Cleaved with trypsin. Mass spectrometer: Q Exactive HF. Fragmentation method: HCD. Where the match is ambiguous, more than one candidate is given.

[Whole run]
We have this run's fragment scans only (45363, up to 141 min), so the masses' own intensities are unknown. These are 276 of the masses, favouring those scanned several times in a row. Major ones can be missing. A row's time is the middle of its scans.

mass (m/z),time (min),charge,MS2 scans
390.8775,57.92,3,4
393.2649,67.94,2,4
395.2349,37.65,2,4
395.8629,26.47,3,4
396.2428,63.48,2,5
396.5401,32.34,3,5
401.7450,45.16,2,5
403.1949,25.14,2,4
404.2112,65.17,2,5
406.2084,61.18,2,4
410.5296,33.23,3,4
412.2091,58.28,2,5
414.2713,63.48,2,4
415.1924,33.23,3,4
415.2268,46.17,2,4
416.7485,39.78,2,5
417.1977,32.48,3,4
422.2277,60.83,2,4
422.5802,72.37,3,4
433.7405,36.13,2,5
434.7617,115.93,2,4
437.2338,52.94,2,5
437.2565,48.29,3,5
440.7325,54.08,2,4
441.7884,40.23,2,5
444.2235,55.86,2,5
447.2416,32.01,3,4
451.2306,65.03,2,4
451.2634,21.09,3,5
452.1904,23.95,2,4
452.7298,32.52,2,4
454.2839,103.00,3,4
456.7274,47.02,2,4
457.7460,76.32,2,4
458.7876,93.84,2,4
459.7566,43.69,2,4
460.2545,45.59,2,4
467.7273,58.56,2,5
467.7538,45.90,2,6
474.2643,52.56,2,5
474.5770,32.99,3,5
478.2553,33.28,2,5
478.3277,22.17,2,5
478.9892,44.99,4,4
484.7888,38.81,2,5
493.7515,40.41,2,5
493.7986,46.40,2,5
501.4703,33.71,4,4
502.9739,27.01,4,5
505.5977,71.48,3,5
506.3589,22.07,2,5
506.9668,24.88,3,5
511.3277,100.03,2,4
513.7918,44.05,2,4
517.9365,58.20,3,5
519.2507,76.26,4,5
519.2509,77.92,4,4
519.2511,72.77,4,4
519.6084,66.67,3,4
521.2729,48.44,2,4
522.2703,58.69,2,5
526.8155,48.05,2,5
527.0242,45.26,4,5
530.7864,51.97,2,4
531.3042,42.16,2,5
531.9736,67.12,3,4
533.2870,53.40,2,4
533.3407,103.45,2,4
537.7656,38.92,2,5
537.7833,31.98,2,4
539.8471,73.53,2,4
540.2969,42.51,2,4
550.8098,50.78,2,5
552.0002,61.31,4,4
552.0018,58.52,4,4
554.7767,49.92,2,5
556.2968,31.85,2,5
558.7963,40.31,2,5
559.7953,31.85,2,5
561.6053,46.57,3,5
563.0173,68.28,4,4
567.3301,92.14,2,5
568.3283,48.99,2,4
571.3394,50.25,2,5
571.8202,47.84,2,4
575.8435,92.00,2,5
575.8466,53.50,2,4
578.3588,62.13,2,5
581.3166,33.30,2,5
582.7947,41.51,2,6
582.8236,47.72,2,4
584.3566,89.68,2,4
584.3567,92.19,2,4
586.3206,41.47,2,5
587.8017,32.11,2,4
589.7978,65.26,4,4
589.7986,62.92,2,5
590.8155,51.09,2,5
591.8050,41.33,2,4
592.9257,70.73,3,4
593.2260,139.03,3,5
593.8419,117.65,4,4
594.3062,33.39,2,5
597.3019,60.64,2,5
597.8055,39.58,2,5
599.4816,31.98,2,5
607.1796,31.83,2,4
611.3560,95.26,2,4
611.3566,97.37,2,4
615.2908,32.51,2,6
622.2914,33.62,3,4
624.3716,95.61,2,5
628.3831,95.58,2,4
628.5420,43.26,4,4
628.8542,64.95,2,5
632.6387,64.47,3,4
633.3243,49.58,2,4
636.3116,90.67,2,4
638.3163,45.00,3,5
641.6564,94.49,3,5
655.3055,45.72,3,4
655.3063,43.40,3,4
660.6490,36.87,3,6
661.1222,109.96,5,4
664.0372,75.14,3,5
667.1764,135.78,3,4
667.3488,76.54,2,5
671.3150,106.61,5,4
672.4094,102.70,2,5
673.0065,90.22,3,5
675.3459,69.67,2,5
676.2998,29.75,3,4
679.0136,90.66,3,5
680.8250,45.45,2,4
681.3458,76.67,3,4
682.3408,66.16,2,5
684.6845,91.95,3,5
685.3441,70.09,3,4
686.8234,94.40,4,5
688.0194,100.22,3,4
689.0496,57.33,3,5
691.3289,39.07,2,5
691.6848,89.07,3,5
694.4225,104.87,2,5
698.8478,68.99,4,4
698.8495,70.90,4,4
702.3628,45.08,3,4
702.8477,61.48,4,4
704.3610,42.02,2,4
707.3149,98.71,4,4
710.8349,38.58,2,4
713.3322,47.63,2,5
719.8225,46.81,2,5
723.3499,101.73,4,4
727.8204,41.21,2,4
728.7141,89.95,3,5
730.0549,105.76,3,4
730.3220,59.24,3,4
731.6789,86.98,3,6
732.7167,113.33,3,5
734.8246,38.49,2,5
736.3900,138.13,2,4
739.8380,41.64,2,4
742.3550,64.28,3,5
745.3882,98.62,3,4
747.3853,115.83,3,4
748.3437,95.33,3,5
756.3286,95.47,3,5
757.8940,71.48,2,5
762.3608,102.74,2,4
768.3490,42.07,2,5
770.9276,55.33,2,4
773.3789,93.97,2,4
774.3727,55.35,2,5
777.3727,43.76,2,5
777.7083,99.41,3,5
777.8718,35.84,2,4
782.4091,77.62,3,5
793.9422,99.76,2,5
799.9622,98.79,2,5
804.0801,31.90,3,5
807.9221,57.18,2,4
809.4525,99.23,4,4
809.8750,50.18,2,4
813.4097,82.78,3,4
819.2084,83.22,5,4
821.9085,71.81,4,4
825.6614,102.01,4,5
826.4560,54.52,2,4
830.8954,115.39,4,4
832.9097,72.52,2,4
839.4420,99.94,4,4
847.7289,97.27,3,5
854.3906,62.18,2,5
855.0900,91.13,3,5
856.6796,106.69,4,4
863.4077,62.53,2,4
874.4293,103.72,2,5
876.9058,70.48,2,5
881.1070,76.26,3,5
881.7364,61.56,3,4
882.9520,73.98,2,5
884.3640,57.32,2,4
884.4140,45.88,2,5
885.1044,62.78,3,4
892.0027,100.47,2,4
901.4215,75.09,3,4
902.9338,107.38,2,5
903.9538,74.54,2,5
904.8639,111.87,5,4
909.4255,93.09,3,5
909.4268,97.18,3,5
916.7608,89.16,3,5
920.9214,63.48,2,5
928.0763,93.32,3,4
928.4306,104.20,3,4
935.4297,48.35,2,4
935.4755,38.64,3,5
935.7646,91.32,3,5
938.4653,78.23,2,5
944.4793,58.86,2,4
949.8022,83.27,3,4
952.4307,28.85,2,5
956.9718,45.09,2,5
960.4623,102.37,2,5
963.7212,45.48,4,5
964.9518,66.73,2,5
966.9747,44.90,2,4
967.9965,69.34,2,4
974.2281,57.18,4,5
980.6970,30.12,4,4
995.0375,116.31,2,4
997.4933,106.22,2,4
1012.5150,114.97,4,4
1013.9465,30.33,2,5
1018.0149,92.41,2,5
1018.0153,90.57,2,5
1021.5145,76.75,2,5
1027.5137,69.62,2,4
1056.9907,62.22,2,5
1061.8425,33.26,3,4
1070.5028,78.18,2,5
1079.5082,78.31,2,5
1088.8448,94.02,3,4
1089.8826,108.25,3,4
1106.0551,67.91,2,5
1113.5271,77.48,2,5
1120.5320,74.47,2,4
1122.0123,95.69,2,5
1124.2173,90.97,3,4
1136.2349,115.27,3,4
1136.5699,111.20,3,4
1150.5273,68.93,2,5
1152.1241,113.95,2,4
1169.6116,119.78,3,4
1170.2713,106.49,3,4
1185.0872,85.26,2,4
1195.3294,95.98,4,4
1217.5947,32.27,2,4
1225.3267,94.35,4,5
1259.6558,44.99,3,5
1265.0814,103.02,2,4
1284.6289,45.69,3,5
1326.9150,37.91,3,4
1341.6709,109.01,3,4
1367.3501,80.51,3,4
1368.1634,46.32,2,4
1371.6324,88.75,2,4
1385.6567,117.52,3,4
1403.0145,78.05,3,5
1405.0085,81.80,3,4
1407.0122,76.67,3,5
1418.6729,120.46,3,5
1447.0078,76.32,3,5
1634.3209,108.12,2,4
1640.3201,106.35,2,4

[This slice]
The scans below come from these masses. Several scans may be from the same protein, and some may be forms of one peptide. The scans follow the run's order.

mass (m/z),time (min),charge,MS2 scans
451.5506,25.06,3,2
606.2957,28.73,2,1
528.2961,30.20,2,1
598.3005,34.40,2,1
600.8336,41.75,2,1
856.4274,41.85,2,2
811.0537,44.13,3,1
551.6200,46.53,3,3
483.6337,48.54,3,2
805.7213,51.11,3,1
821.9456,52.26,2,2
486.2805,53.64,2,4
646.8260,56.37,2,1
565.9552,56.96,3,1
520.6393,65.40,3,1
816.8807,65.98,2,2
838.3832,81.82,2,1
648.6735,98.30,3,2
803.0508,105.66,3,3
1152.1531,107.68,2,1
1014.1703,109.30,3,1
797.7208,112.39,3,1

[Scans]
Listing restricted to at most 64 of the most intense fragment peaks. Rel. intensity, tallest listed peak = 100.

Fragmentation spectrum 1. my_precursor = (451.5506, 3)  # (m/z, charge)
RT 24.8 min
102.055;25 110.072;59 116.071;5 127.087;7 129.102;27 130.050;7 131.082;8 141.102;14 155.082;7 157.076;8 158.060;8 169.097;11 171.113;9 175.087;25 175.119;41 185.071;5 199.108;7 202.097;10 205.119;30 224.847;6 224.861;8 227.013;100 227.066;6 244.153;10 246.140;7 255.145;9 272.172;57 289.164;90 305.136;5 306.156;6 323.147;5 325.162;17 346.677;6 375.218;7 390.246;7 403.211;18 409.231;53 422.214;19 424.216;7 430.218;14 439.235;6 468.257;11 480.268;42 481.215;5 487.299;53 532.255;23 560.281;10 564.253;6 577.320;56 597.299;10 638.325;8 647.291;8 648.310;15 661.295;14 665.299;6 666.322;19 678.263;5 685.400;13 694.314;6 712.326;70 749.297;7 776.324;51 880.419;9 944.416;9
Ranking:
  RM[Oxidation]VEEDPAHPR | 99%
Annotation: 102.055 (immonium E); 110.072 (immonium H); 141.102 (int. PA-CO); 169.097 (int. PA); 175.119 (y1); 205.119 (y3++); 255.145 (y2-NH3); 272.172 (y2); 289.164 (y5++); 306.156 (int. PAH); 346.677 (y6++); 375.218 (a3); 403.211 (b3); 409.231 (y3); 430.218 (p-CH4SO+++); 468.257 (b4-CH4SO); 480.268 (y4); 532.255 (b4); 577.320 (y5); 597.299 (b5-CH4SO); 661.295 (b5); 712.326 (b6-CH4SO); 776.324 (b6); 880.419 (b8-CH4SO); 944.416 (b8)

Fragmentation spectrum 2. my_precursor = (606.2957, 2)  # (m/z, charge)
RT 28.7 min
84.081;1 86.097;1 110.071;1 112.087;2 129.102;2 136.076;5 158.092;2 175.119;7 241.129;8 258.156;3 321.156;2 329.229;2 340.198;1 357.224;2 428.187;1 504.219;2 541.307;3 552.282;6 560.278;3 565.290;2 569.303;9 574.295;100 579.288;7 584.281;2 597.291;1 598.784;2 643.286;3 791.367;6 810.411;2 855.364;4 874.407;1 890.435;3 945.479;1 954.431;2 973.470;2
Ranking:
  TRVPDM[Oxidation]SAYR | 99%
Annotation: 112.087 (immonium R-NH3); 136.076 (immonium Y); 158.092 (y1-NH3); 175.119 (y1); 241.129 (b2-NH3); 258.156 (b2); 321.156 (y2-NH3); 329.229 (a3); 340.198 (b3-NH3); 357.224 (b3); 428.187 (y7++); 541.307 (a5); 552.282 (b5-NH3); 569.303 (b5); 574.295 (p-CH4SO++); 579.288 (y5-CH4SO); 597.291 (p-H2O++); 643.286 (y5); 791.367 (y7-CH4SO); 810.411 (b8-CH4SO); 855.364 (y7); 874.407 (b8); 890.435 (y8-CH4SO); 954.431 (y8); 973.470 (b9-CH4SO)

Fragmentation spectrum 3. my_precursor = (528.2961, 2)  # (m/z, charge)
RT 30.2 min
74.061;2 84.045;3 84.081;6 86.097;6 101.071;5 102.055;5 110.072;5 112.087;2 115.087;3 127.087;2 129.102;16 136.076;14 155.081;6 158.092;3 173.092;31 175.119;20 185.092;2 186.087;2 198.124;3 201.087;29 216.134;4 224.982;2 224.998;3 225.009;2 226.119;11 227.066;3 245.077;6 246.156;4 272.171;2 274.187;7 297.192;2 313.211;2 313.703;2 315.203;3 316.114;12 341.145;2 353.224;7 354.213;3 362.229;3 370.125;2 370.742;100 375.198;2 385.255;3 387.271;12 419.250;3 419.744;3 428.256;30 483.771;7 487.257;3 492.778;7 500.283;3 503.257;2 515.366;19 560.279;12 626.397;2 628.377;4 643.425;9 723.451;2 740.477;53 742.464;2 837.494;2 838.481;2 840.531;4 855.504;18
Ranking:
  AEDPQKLVR | 99%
Annotation: 84.045 (immonium E-H2O); 84.081 (immonium K-NH3); 86.097 (immonium L/I); 101.071 (immonium Q); 102.055 (immonium E); 112.087 (immonium R-NH3); 158.092 (y1-NH3); 173.092 (a2); 175.119 (y1); 198.124 (int. PQ-CO); 201.087 (b2); 226.119 (int. PQ); 227.066 (int. ED-H2O); 245.077 (int. ED); 274.187 (y2); 313.703 (y5-NH3++); 316.114 (b3); 341.145 (int. DPQ); 354.213 (int. PQK); 362.229 (y6-NH3++); 370.742 (y6++); 387.271 (y3); 419.250 (y7-H2O++); 419.744 (y7-NH3++); 428.256 (y7++); 483.771 (y8-H2O++); 492.778 (y8++); 515.366 (y4); 626.397 (y5-NH3); 643.425 (y5); 723.451 (y6-NH3); 740.477 (y6); 837.494 (y7-H2O); 838.481 (y7-NH3); 855.504 (y7)
Another precursor seems to contribute: SKVLKDLPR (2+, m/z 528.33): 216.134 (b2); 272.171 (y2); 315.203 (b3); 385.255 (y3); 500.283 (y4); 628.377 (y5); 840.531 (y7)

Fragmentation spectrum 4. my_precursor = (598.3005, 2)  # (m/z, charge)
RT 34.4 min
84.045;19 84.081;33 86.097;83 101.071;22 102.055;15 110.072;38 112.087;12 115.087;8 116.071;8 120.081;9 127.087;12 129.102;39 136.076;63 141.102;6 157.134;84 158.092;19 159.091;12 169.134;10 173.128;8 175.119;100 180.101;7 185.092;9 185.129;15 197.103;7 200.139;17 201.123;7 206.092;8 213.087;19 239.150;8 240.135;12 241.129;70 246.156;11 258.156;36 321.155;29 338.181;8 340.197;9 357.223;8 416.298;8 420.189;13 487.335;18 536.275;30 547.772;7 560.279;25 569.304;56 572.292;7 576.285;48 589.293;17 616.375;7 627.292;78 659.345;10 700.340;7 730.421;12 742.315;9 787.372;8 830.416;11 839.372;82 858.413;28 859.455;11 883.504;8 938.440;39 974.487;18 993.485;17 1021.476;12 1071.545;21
Against scan 2, this peptide measures about 15.99 Da lighter. The peaks in common include scan 2's b2, b3, b5 and y1. Moved by the same mass, divided by the ion's charge: that scan's b8 to 858.413, y5 to 627.292, y7 to 839.372, y7++ to 420.189, y8 to 938.440.
Ranking:
  TRVPDMSAYR | 99%
Annotation: 112.087 (immonium R-NH3); 136.076 (immonium Y); 158.092 (y1-NH3); 175.119 (y1); 185.092 (int. PD-CO); 213.087 (int. PD); 241.129 (b2-NH3); 258.156 (b2); 321.155 (y2-NH3); 338.181 (y2); 340.197 (b3-NH3); 357.223 (b3); 420.189 (y7++); 547.772 (y9++); 569.304 (b5); 589.293 (p-H2O++); 627.292 (y5); 700.340 (b6); 742.315 (y6); 787.372 (b7); 830.416 (a8); 839.372 (y7); 858.413 (b8); 938.440 (y8); 993.485 (a9); 1021.476 (b9)

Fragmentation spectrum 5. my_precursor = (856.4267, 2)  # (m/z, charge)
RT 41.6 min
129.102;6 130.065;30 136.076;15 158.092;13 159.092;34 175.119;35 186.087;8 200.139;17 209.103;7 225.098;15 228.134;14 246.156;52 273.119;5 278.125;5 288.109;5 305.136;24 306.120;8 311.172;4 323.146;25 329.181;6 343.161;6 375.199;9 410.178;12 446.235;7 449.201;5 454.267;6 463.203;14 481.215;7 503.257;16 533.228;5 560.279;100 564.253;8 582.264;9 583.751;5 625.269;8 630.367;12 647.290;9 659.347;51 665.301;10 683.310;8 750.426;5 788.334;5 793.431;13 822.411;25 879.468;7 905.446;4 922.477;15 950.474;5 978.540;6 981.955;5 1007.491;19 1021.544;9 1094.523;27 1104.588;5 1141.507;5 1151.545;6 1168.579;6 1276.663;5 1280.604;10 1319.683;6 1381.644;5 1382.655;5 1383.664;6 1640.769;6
Ranking:
  NLTSQM[Oxidation]VEYGQVK[Carbamyl]R | 70%
  none of these | 30%
Annotation: 136.076 (immonium Y); 158.092 (y1-NH3); 175.119 (y1); 200.139 (a2); 228.134 (b2); 311.172 (b3-H2O); 329.181 (b3); 449.201 (int. VEYG); 630.367 (y5); 793.431 (y6); 905.446 (y7-NH3); 922.477 (y7); 1021.544 (y8); 1151.545 (y9-NH3); 1168.579 (y9); 1383.664 (y11)

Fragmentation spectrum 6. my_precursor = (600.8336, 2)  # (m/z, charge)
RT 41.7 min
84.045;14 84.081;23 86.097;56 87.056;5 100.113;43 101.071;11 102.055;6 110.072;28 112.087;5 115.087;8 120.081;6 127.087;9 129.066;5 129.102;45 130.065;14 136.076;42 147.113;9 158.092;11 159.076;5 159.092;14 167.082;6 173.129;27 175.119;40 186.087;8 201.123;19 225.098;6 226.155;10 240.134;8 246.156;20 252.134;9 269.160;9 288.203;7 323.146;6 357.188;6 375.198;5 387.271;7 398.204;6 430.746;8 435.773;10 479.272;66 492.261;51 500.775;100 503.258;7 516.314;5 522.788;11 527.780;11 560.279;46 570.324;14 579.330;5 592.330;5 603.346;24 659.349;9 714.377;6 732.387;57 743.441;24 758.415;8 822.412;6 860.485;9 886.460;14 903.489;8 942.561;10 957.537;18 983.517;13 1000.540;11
Ranking:
  LSPK[Carbamyl]ESEVLR | 85%
  none of these | 15%
Annotation: 84.045 (immonium E-H2O); 86.097 (immonium L/I); 102.055 (immonium E); 112.087 (immonium R-NH3); 158.092 (y1-NH3); 173.129 (a2); 175.119 (y1); 201.123 (b2); 269.160 (int. PK[Carbamyl]); 288.203 (y2); 387.271 (y3); 398.204 (int. PK[Carbamyl]E); 492.261 (y8-NH3++); 500.775 (y8++); 516.314 (y4); 603.346 (y5); 714.377 (y6-H2O); 732.387 (y6); 886.460 (y7-NH3); 903.489 (y7); 983.517 (y8-NH3); 1000.540 (y8)

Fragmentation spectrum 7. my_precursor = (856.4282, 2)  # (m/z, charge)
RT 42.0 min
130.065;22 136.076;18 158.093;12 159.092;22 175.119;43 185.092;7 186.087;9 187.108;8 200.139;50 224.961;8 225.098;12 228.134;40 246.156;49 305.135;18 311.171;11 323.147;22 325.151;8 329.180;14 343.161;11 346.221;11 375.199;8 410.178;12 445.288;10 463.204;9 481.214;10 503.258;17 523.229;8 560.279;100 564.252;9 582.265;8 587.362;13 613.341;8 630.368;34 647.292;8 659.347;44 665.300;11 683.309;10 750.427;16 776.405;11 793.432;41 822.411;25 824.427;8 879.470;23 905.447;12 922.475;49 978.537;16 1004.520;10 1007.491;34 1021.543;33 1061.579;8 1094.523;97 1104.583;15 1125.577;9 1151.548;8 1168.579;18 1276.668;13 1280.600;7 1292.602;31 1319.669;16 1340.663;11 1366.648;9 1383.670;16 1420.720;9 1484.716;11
Ranking:
  NLTSQM[Oxidation]VEYGQVK[Carbamyl]R | 90%
Annotation: 136.076 (immonium Y); 158.093 (y1-NH3); 175.119 (y1); 200.139 (a2); 228.134 (b2); 311.171 (b3-H2O); 329.180 (b3); 346.221 (y2); 445.288 (y3); 613.341 (y5-NH3); 630.368 (y5); 776.405 (y6-NH3); 793.432 (y6); 824.427 (p-CH4SO++); 905.447 (y7-NH3); 922.475 (y7); 1004.520 (y8-NH3); 1021.543 (y8); 1104.583 (y9-CH4SO); 1151.548 (y9-NH3); 1168.579 (y9); 1319.669 (y11-CH4SO); 1383.670 (y11); 1420.720 (y12-CH4SO); 1484.716 (y12)

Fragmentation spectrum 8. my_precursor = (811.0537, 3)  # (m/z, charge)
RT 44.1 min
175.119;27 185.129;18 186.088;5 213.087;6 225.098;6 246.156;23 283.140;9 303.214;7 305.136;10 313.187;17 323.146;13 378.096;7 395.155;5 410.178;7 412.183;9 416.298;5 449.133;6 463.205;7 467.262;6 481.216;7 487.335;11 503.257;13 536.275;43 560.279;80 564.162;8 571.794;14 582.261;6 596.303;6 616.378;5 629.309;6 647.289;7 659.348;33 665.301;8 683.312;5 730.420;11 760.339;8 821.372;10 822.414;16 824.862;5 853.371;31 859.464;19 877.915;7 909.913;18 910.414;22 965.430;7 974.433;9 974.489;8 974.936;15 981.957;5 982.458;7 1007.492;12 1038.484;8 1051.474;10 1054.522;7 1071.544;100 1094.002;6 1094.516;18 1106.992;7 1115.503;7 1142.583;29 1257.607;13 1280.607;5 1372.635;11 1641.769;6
Ranking:
  AIQK[Carbamyl]ELGEM[Oxidation]DDAPDENEALKR | 90%
Annotation: 175.119 (y1); 185.129 (b2); 213.087 (int. PD); 303.214 (y2); 313.187 (b3); 378.096 (int. M[Oxidation]DD); 416.298 (y3); 449.133 (int. GEM[Oxidation]D); 467.262 (b4-NH3); 487.335 (y4); 536.275 (y9++); 571.794 (y10++); 596.303 (b5-NH3); 616.378 (y5); 629.309 (y11++); 730.420 (y6); 760.339 (y13++); 821.372 (y15-CH4SO++); 824.862 (y14++); 853.371 (y15++); 859.464 (y7); 877.915 (y16-CH4SO++); 909.913 (y16++); 910.414 (y16++ isotope); 965.430 (y17-H2O++); 974.433 (y17++); 974.489 (y8); 974.936 (y17++ isotope); 1051.474 (y18-NH3++); 1054.522 (y9-NH3); 1071.544 (y9); 1115.503 (y19-NH3++); 1142.583 (y10); 1257.607 (y11); 1372.635 (y12)

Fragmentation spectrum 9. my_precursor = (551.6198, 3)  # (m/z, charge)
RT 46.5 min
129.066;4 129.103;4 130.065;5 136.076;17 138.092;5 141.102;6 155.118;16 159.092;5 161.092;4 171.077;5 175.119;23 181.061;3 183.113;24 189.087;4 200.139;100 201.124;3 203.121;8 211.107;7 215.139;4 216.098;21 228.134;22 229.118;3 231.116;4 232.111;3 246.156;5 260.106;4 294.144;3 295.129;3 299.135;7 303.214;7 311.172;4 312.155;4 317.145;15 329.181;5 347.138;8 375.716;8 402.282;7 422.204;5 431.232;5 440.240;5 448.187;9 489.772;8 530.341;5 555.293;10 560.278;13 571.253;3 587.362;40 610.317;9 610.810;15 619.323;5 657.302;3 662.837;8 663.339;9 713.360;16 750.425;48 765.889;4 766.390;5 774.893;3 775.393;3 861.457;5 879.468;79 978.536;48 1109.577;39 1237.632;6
Against scan 7, this peptide measures about 59.00 Da lighter. Recurring here: that scan's b2, b3 and y1. Moved by the same mass: scan 7's y9 to 1109.577.
Ranking:
  NLTSQMVEYGQVKR | 99%
Annotation: 136.076 (immonium Y); 161.092 (int. TS-CO); 171.077 (int. TS-H2O); 175.119 (y1); 189.087 (int. TS); 200.139 (a2); 201.124 (int. VE-CO); 203.121 (int. MV-CO); 211.107 (b2-NH3); 215.139 (int. LT); 216.098 (int. SQ); 228.134 (b2); 229.118 (int. VE); 231.116 (int. MV); 232.111 (int. QM-CO); 260.106 (int. QM); 299.135 (int. TSQ-H2O); 303.214 (y2); 311.172 (b3-H2O); 312.155 (b3-NH3); 317.145 (int. TSQ); 329.181 (b3); 347.138 (int. SQM); 375.716 (y6++); 402.282 (y3); 431.232 (y7-H2O++); 440.240 (y7++); 448.187 (int. TSQM); 489.772 (y8++); 530.341 (y4); 555.293 (y9++); 587.362 (y5); 610.317 (y10-H2O++); 610.810 (y10-NH3++); 619.323 (y10++); 657.302 (b6-H2O); 662.837 (y11++); 663.339 (y11++ isotope); 713.360 (y12++); 750.425 (y6); 861.457 (y7-H2O); 879.468 (y7); 978.536 (y8); 1109.577 (y9); 1237.632 (y10)

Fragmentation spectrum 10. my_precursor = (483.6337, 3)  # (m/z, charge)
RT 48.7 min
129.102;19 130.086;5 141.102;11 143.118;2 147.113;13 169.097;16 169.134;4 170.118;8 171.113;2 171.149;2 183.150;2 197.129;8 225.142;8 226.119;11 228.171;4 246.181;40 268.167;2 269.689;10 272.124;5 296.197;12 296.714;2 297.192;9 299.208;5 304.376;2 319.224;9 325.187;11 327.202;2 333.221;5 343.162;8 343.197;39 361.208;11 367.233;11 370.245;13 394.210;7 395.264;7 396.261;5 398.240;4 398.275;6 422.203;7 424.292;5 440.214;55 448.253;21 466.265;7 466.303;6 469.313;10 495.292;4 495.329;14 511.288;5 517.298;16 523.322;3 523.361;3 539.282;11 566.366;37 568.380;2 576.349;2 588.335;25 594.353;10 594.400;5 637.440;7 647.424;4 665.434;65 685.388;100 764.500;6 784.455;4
Ranking:
  VAKAPVVVPAGVDVK | 99%
Annotation: 129.102 (y1-H2O); 130.086 (y1-NH3); 141.102 (b3-H2O++); 143.118 (a2); 147.113 (y1); 169.097 (int. AP); 169.134 (int. PV-CO); 171.113 (b2); 197.129 (int. PV); 226.119 (int. PAG); 228.171 (y2-H2O); 246.181 (y2); 268.167 (int. APV); 272.124 (int. GVD); 296.197 (int. PVV); 297.192 (int. KAP); 299.208 (b3); 325.187 (int. VPAG); 333.221 (b7++); 343.162 (int. AGVD); 343.197 (y7++); 361.208 (y3); 367.233 (int. APVV); 370.245 (b4); 395.264 (int. PVVV); 396.261 (int. KAPV); 440.214 (int. PAGVD); 517.298 (y5); 539.282 (int. PAGVDV); 566.366 (b6); 588.335 (y6); 637.440 (a7); 647.424 (b7-H2O); 665.434 (b7); 685.388 (y7); 764.500 (b8); 784.455 (y8)

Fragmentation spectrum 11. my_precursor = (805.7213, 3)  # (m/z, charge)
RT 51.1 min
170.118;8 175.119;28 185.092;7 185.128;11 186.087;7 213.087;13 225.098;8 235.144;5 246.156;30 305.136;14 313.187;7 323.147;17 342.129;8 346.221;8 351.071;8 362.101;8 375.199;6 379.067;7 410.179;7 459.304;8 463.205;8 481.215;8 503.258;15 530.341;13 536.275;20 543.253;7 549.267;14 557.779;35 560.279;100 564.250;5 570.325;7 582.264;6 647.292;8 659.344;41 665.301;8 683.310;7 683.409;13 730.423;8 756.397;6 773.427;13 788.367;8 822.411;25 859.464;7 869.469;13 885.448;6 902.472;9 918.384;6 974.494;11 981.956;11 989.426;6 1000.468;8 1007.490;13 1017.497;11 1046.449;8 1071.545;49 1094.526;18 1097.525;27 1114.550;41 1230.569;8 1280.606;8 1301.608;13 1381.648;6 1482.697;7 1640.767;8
Relative to scan 8, the neutral mass is about 16.00 Da lighter. Recurring here: scan 8's b2, b3 and y1.
Ranking:
  AIQKELGEMDDAPDENEALK[Carbamyl]R | 90%
Annotation: 175.119 (y1); 185.128 (b2); 313.187 (b3); 342.129 (int. PDE); 346.221 (y2); 362.101 (int. MDD); 459.304 (y3); 530.341 (y4); 549.267 (b10-H2O++); 557.779 (y9++); 570.325 (b5); 683.409 (b6); 756.397 (y6-NH3); 773.427 (y6); 869.469 (b8); 885.448 (y7-NH3); 902.472 (y7); 1000.468 (y8-NH3); 1017.497 (y8); 1097.525 (b10-H2O); 1114.550 (y9); 1230.569 (b11); 1301.608 (b12)

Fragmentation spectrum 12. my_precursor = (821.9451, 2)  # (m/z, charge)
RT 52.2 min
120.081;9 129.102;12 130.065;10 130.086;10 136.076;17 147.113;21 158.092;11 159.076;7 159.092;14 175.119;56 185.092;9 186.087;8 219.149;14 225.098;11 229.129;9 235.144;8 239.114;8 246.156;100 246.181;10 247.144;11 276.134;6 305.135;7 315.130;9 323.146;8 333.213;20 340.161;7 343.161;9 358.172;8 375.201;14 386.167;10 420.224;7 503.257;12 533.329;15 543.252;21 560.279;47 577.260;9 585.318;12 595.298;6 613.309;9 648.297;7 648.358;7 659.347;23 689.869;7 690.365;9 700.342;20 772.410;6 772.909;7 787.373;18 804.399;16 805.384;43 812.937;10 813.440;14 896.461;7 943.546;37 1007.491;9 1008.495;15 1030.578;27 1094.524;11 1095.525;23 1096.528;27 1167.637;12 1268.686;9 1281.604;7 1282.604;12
Ranking: unassigned

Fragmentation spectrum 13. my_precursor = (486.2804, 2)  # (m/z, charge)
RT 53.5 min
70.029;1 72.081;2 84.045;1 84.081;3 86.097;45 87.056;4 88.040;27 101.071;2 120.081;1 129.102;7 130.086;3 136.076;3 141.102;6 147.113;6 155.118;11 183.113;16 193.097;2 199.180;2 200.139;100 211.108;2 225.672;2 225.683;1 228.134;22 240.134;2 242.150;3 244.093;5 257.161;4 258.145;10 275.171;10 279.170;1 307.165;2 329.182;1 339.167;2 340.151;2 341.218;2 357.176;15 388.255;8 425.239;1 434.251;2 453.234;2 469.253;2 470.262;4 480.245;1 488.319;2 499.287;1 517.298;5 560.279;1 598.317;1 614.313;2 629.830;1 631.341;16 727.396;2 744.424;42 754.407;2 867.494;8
Ranking:
  NILNELQK | 99%
Annotation: 84.045 (immonium E-H2O); 84.081 (immonium K-NH3); 86.097 (immonium L/I); 87.056 (a1); 101.071 (immonium Q); 129.102 (y1-H2O); 130.086 (y1-NH3); 147.113 (y1); 200.139 (a2); 211.108 (b2-NH3); 228.134 (b2); 242.150 (int. LQ); 244.093 (int. NE); 257.161 (y2-H2O); 258.145 (y2-NH3); 275.171 (y2); 307.165 (y5-H2O++); 339.167 (int. LNE-H2O); 341.218 (b3); 357.176 (int. LNE); 388.255 (y3); 470.262 (int. ILNE); 499.287 (y4-H2O); 517.298 (y4); 614.313 (y5-NH3); 631.341 (y5); 727.396 (y6-NH3); 744.424 (y6)

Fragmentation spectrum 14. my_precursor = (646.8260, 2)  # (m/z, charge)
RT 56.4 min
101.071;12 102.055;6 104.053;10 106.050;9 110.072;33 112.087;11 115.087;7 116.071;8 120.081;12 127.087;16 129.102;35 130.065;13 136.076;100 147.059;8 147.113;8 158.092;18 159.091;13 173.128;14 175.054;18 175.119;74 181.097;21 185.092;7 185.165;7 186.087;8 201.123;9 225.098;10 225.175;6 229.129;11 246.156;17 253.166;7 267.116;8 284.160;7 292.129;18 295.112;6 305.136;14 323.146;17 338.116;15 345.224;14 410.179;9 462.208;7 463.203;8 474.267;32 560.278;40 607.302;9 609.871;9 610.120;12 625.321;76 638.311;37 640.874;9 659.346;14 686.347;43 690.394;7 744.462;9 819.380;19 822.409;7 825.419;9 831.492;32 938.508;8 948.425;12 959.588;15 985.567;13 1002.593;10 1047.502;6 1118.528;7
Ranking:
  [Carbamyl]-MYLRPDEVAR | 90%
Annotation: 102.055 (immonium E); 104.053 (immonium M); 112.087 (immonium R-NH3); 136.076 (immonium Y); 147.059 (a1); 158.092 (y1-NH3); 175.054 (b1); 175.119 (y1); 229.129 (y2-NH3); 246.156 (y2); 338.116 (b2); 345.224 (y3); 474.267 (y4); 607.302 (b4); 638.311 (p-NH3++); 686.347 (y6); 819.380 (b6); 825.419 (y7-NH3); 938.508 (y8-NH3); 948.425 (b7); 1047.502 (b8); 1118.528 (b9)

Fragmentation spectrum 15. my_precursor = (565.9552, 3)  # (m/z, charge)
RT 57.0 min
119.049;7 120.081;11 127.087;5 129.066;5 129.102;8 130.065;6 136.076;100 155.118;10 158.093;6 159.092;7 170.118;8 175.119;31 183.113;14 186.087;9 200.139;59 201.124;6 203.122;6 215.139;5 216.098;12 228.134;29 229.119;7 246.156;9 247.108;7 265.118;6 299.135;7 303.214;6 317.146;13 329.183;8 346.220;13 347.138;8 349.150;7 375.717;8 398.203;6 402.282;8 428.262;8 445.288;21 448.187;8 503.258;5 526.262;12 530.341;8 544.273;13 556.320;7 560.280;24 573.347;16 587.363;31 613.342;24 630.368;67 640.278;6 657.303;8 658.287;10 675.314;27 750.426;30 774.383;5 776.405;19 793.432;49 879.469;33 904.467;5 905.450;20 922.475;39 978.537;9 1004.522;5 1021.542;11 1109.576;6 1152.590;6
Relative to scan 7, this peptide measures about 16.00 Da lighter. The peaks in common include scan 7's b3, y1, y2, y3, y5, y6, y7 and y8. Moved by the same mass: scan 7's y9 to 1152.590.
Ranking:
  NLTSQMVEYGQVK[Carbamyl]R | 90%
Annotation: 136.076 (immonium Y); 158.093 (y1-NH3); 175.119 (y1); 186.087 (int. GQ); 200.139 (a2); 201.124 (int. VE-CO); 215.139 (int. LT); 216.098 (int. SQ); 228.134 (b2); 229.119 (int. VE); 299.135 (int. TSQ-H2O); 317.146 (int. TSQ); 329.183 (b3); 346.220 (y2); 347.138 (int. SQM); 349.150 (int. YGQ); 398.203 (b4-H2O); 428.262 (y3-NH3); 445.288 (y3); 448.187 (int. TSQM); 526.262 (b5-H2O); 544.273 (b5); 556.320 (y4-NH3); 560.280 (p-NH3+++); 573.347 (y4); 613.342 (y5-NH3); 630.368 (y5); 657.303 (b6-H2O); 658.287 (b6-NH3); 675.314 (b6); 774.383 (b7); 776.405 (y6-NH3); 793.432 (y6); 904.467 (y7-H2O); 905.450 (y7-NH3); 922.475 (y7); 1004.522 (y8-NH3); 1021.542 (y8); 1152.590 (y9)

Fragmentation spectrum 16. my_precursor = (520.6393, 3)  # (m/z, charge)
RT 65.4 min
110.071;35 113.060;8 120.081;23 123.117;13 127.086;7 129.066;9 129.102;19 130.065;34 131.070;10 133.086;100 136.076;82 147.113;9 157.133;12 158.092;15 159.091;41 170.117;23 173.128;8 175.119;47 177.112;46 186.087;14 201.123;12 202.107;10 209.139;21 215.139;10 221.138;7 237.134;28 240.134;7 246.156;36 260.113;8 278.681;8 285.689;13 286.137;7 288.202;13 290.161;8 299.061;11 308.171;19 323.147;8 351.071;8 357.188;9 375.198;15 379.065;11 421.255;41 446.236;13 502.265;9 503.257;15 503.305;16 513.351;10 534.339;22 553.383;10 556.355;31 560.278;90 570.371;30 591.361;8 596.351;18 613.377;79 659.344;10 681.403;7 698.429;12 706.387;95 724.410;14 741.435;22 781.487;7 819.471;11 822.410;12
Ranking:
  HVAILGDLQGPK[Carbamyl]IR | 90%
Annotation: 110.071 (immonium H); 158.092 (y1-NH3); 175.119 (y1); 209.139 (a2); 237.134 (b2); 278.681 (y4++); 286.137 (int. LGD); 288.202 (y2); 290.161 (b3-H2O); 308.171 (b3); 421.255 (b4); 534.339 (b5); 556.355 (y4); 591.361 (b6); 596.351 (y5-NH3); 613.377 (y5); 706.387 (b7); 724.410 (y6-NH3); 741.435 (y6); 819.471 (b8)

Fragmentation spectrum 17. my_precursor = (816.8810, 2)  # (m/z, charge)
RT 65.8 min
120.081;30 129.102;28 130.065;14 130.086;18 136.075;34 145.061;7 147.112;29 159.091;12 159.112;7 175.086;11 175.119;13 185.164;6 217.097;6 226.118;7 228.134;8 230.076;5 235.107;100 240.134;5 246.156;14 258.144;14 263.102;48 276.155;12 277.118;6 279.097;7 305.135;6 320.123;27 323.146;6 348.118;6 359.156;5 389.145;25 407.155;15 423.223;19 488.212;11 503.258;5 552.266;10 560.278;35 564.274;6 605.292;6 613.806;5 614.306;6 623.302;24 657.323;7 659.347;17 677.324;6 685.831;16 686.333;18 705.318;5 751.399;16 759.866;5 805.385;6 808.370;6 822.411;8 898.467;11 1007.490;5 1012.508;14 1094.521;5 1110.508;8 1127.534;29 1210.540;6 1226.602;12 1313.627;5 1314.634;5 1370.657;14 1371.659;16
Ranking:
  DFGSVDNFKAEFEK | 99%
Annotation: 120.081 (immonium F); 129.102 (y1-H2O); 130.086 (y1-NH3); 145.061 (int. GS); 147.112 (y1); 230.076 (int. DN); 235.107 (a2); 258.144 (y2-H2O); 263.102 (b2); 276.155 (y2); 277.118 (int. EF); 320.123 (b3); 359.156 (int. GSVD); 389.145 (b4-H2O); 407.155 (b4); 423.223 (y3); 488.212 (b5-H2O); 552.266 (y4); 564.274 (y9++); 605.292 (y5-H2O); 613.806 (y10++); 614.306 (y10++ isotope); 623.302 (y5); 657.323 (y11++); 677.324 (y12-NH3++); 685.831 (y12++); 686.333 (y12++ isotope); 751.399 (y6); 808.370 (p-NH3++); 898.467 (y7); 1012.508 (y8); 1110.508 (y9-NH3); 1127.534 (y9); 1210.540 (b11); 1226.602 (y10); 1313.627 (y11); 1314.634 (y11 isotope); 1370.657 (y12); 1371.659 (y12 isotope)

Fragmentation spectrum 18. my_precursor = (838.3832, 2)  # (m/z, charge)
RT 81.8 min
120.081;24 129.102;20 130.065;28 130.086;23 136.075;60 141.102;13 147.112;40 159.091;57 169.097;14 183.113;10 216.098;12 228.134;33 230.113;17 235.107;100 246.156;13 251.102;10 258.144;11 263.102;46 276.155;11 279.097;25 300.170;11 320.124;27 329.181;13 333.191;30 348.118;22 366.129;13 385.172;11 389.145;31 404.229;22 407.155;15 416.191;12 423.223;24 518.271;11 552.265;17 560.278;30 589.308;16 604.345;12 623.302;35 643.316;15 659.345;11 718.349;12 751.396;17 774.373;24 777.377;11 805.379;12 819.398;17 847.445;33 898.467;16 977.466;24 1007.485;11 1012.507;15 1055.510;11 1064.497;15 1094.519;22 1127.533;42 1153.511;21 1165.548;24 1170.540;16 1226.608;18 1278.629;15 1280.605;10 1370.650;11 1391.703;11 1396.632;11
Ranking: no confident match

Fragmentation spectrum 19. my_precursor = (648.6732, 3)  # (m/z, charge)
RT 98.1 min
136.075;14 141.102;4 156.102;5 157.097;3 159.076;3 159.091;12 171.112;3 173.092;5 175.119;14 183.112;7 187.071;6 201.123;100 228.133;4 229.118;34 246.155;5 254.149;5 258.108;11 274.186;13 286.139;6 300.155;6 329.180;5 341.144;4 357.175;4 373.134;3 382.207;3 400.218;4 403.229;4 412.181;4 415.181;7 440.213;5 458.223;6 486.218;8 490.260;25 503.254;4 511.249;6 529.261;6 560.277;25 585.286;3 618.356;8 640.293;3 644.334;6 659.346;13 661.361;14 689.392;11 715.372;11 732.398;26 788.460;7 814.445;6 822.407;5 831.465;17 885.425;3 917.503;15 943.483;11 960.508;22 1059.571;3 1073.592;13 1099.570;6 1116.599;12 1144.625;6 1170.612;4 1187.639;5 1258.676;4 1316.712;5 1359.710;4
Ranking:
  DIADAVTAAGVEVAK[Carbamyl]SEVR | 90%
Annotation: 157.097 (int. GV); 159.076 (int. AD-CO); 171.112 (int. AV); 173.092 (int. TA); 175.119 (y1); 187.071 (int. AD); 201.123 (a2); 228.133 (int. AGV); 229.118 (b2); 258.108 (int. ADA); 274.186 (y2); 286.139 (int. DAV); 300.155 (b3); 357.175 (int. ADAV); 403.229 (y3); 415.181 (b4); 458.223 (a5); 486.218 (b5); 490.260 (y4); 585.286 (b6); 644.334 (y5-NH3); 661.361 (y5); 715.372 (y6-NH3); 732.398 (y6); 814.445 (y7-NH3); 831.465 (y7); 885.425 (b10); 943.483 (y8-NH3); 960.508 (y8); 1059.571 (y9); 1099.570 (y10-NH3); 1116.599 (y10); 1170.612 (y11-NH3); 1187.639 (y11); 1258.676 (y12); 1359.710 (y13)

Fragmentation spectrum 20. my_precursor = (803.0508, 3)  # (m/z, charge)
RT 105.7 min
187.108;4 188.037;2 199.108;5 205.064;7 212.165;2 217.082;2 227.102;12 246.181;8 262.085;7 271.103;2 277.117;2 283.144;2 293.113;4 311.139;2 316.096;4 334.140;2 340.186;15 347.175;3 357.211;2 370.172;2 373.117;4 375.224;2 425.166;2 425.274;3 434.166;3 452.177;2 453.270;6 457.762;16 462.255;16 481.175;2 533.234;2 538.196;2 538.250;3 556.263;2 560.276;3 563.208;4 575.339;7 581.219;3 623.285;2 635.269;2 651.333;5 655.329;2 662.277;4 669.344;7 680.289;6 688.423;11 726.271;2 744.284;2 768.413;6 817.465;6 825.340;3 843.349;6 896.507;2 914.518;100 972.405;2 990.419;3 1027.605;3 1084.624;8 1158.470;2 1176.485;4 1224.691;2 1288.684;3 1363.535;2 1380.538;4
Ranking: no confident match

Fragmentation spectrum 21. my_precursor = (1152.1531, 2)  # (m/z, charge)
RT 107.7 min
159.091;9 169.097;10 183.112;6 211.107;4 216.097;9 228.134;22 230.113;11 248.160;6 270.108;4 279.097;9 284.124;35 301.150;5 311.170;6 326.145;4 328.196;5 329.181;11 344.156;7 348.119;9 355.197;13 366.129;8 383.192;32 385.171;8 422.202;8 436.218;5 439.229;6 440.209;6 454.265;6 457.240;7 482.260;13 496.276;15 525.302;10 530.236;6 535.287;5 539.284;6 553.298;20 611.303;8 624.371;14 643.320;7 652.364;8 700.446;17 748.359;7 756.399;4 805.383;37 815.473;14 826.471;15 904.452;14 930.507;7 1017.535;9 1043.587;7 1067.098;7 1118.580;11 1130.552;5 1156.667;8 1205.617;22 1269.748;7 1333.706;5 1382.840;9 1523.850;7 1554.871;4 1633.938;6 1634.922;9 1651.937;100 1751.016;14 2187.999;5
Ranking:
  GLPADVVPGDILLLDDGRVQLK | 98%
Annotation: 270.108 (int. PGD); 284.124 (int. PAD); 383.192 (int. PADV); 436.218 (b5-H2O); 482.260 (int. PADVV); 496.276 (int. PGDIL); 525.302 (a6); 535.287 (b6-H2O); 553.298 (b6); 624.371 (a7); 652.364 (b7); 700.446 (y6); 815.473 (y7); 826.471 (y15++); 930.507 (y8); 1043.587 (y9); 1067.098 (y20++); 1156.667 (y10); 1269.748 (y11); 1382.840 (y12); 1554.871 (y14); 1633.938 (y15-H2O); 1634.922 (y15-NH3); 1651.937 (y15); 1751.016 (y16)

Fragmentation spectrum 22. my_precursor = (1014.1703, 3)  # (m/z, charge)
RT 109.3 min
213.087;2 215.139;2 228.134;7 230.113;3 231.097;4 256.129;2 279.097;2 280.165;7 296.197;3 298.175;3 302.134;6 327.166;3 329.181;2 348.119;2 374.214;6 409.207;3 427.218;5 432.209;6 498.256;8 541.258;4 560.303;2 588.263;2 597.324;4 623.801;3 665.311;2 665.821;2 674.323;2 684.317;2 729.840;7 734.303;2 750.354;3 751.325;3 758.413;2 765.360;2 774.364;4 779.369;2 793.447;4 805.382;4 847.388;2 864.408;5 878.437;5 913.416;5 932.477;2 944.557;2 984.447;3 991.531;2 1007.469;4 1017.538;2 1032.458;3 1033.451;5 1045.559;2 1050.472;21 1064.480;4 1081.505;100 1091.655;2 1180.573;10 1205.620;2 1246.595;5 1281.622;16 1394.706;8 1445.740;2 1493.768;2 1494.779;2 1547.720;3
Ranking:
  [Carbamyl]-KTAEDYLGEPVTEAVITVPAYFNDAQR | 75%
  K[Carbamyl]TAEDYLGEPVTEAVITVPAYFNDAQR | 15%
Too few site-determining ions to place the modification firmly.
Annotation (first sequence): 213.087 (int. TE-H2O); 215.139 (int. IT); 231.097 (int. TE); 256.129 (b2-NH3); 279.097 (int. DY); 280.165 (int. PVT-H2O); 298.175 (int. PVT); 302.134 (int. TAE); 327.166 (b3-NH3); 374.214 (y3); 427.218 (int. EPVT); 498.256 (int. PVTEA); 541.258 (y9++); 588.263 (b5); 597.324 (int. PVTEAV); 623.801 (b11++); 674.323 (b12++); 729.840 (b13-H2O++); 734.303 (b6-NH3); 750.354 (y6); 751.325 (b6); 765.360 (b14-H2O++); 774.364 (b14++); 847.388 (b7-NH3); 864.408 (b7); 913.416 (y7); 984.447 (y8); 1032.458 (b9-H2O); 1033.451 (b9-NH3); 1050.472 (b9); 1064.480 (y9-NH3); 1081.505 (y9); 1180.573 (y10); 1246.595 (b11); 1281.622 (y11); 1394.706 (y12); 1493.768 (y13); 1494.779 (y13 isotope); 1547.720 (b14)

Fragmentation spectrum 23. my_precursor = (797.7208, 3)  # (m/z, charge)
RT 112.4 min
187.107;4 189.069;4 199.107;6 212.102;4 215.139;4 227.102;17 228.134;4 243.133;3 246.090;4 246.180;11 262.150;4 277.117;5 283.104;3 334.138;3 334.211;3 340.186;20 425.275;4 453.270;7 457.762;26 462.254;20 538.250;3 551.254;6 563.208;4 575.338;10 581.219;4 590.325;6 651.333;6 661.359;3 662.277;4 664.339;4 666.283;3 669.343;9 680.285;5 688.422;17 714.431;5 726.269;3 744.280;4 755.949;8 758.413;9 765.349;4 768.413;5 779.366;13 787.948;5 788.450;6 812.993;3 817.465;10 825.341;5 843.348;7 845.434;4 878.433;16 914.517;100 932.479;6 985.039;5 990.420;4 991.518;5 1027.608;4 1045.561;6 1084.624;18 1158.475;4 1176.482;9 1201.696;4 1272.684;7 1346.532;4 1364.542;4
Ranking: no peptide assigned

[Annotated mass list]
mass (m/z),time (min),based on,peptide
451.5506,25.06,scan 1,RM[Oxidation]VEEDPAHPR
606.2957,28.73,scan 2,TRVPDM[Oxidation]SAYR
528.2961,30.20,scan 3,AEDPQKLVR
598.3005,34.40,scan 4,TRVPDMSAYR
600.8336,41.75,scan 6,LSPK[Carbamyl]ESEVLR
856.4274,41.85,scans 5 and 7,NLTSQM[Oxidation]VEYGQVK[Carbamyl]R
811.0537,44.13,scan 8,AIQK[Carbamyl]ELGEM[Oxidation]DDAPDENEALKR
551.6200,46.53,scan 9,NLTSQMVEYGQVKR
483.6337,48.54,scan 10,VAKAPVVVPAGVDVK
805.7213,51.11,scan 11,AIQKELGEMDDAPDENEALK[Carbamyl]R
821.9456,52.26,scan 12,unlabelled
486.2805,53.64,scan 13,NILNELQK
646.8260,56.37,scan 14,[Carbamyl]-MYLRPDEVAR
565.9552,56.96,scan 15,NLTSQMVEYGQVK[Carbamyl]R
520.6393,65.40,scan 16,HVAILGDLQGPK[Carbamyl]IR
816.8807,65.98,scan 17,DFGSVDNFKAEFEK
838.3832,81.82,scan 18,unlabelled
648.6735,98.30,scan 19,DIADAVTAAGVEVAK[Carbamyl]SEVR
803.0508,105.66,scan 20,unlabelled
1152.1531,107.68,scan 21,GLPADVVPGDILLLDDGRVQLK
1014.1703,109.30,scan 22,[Carbamyl]-KTAEDYLGEPVTEAVITVPAYFNDAQR (site uncertain)
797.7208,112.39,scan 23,unlabelled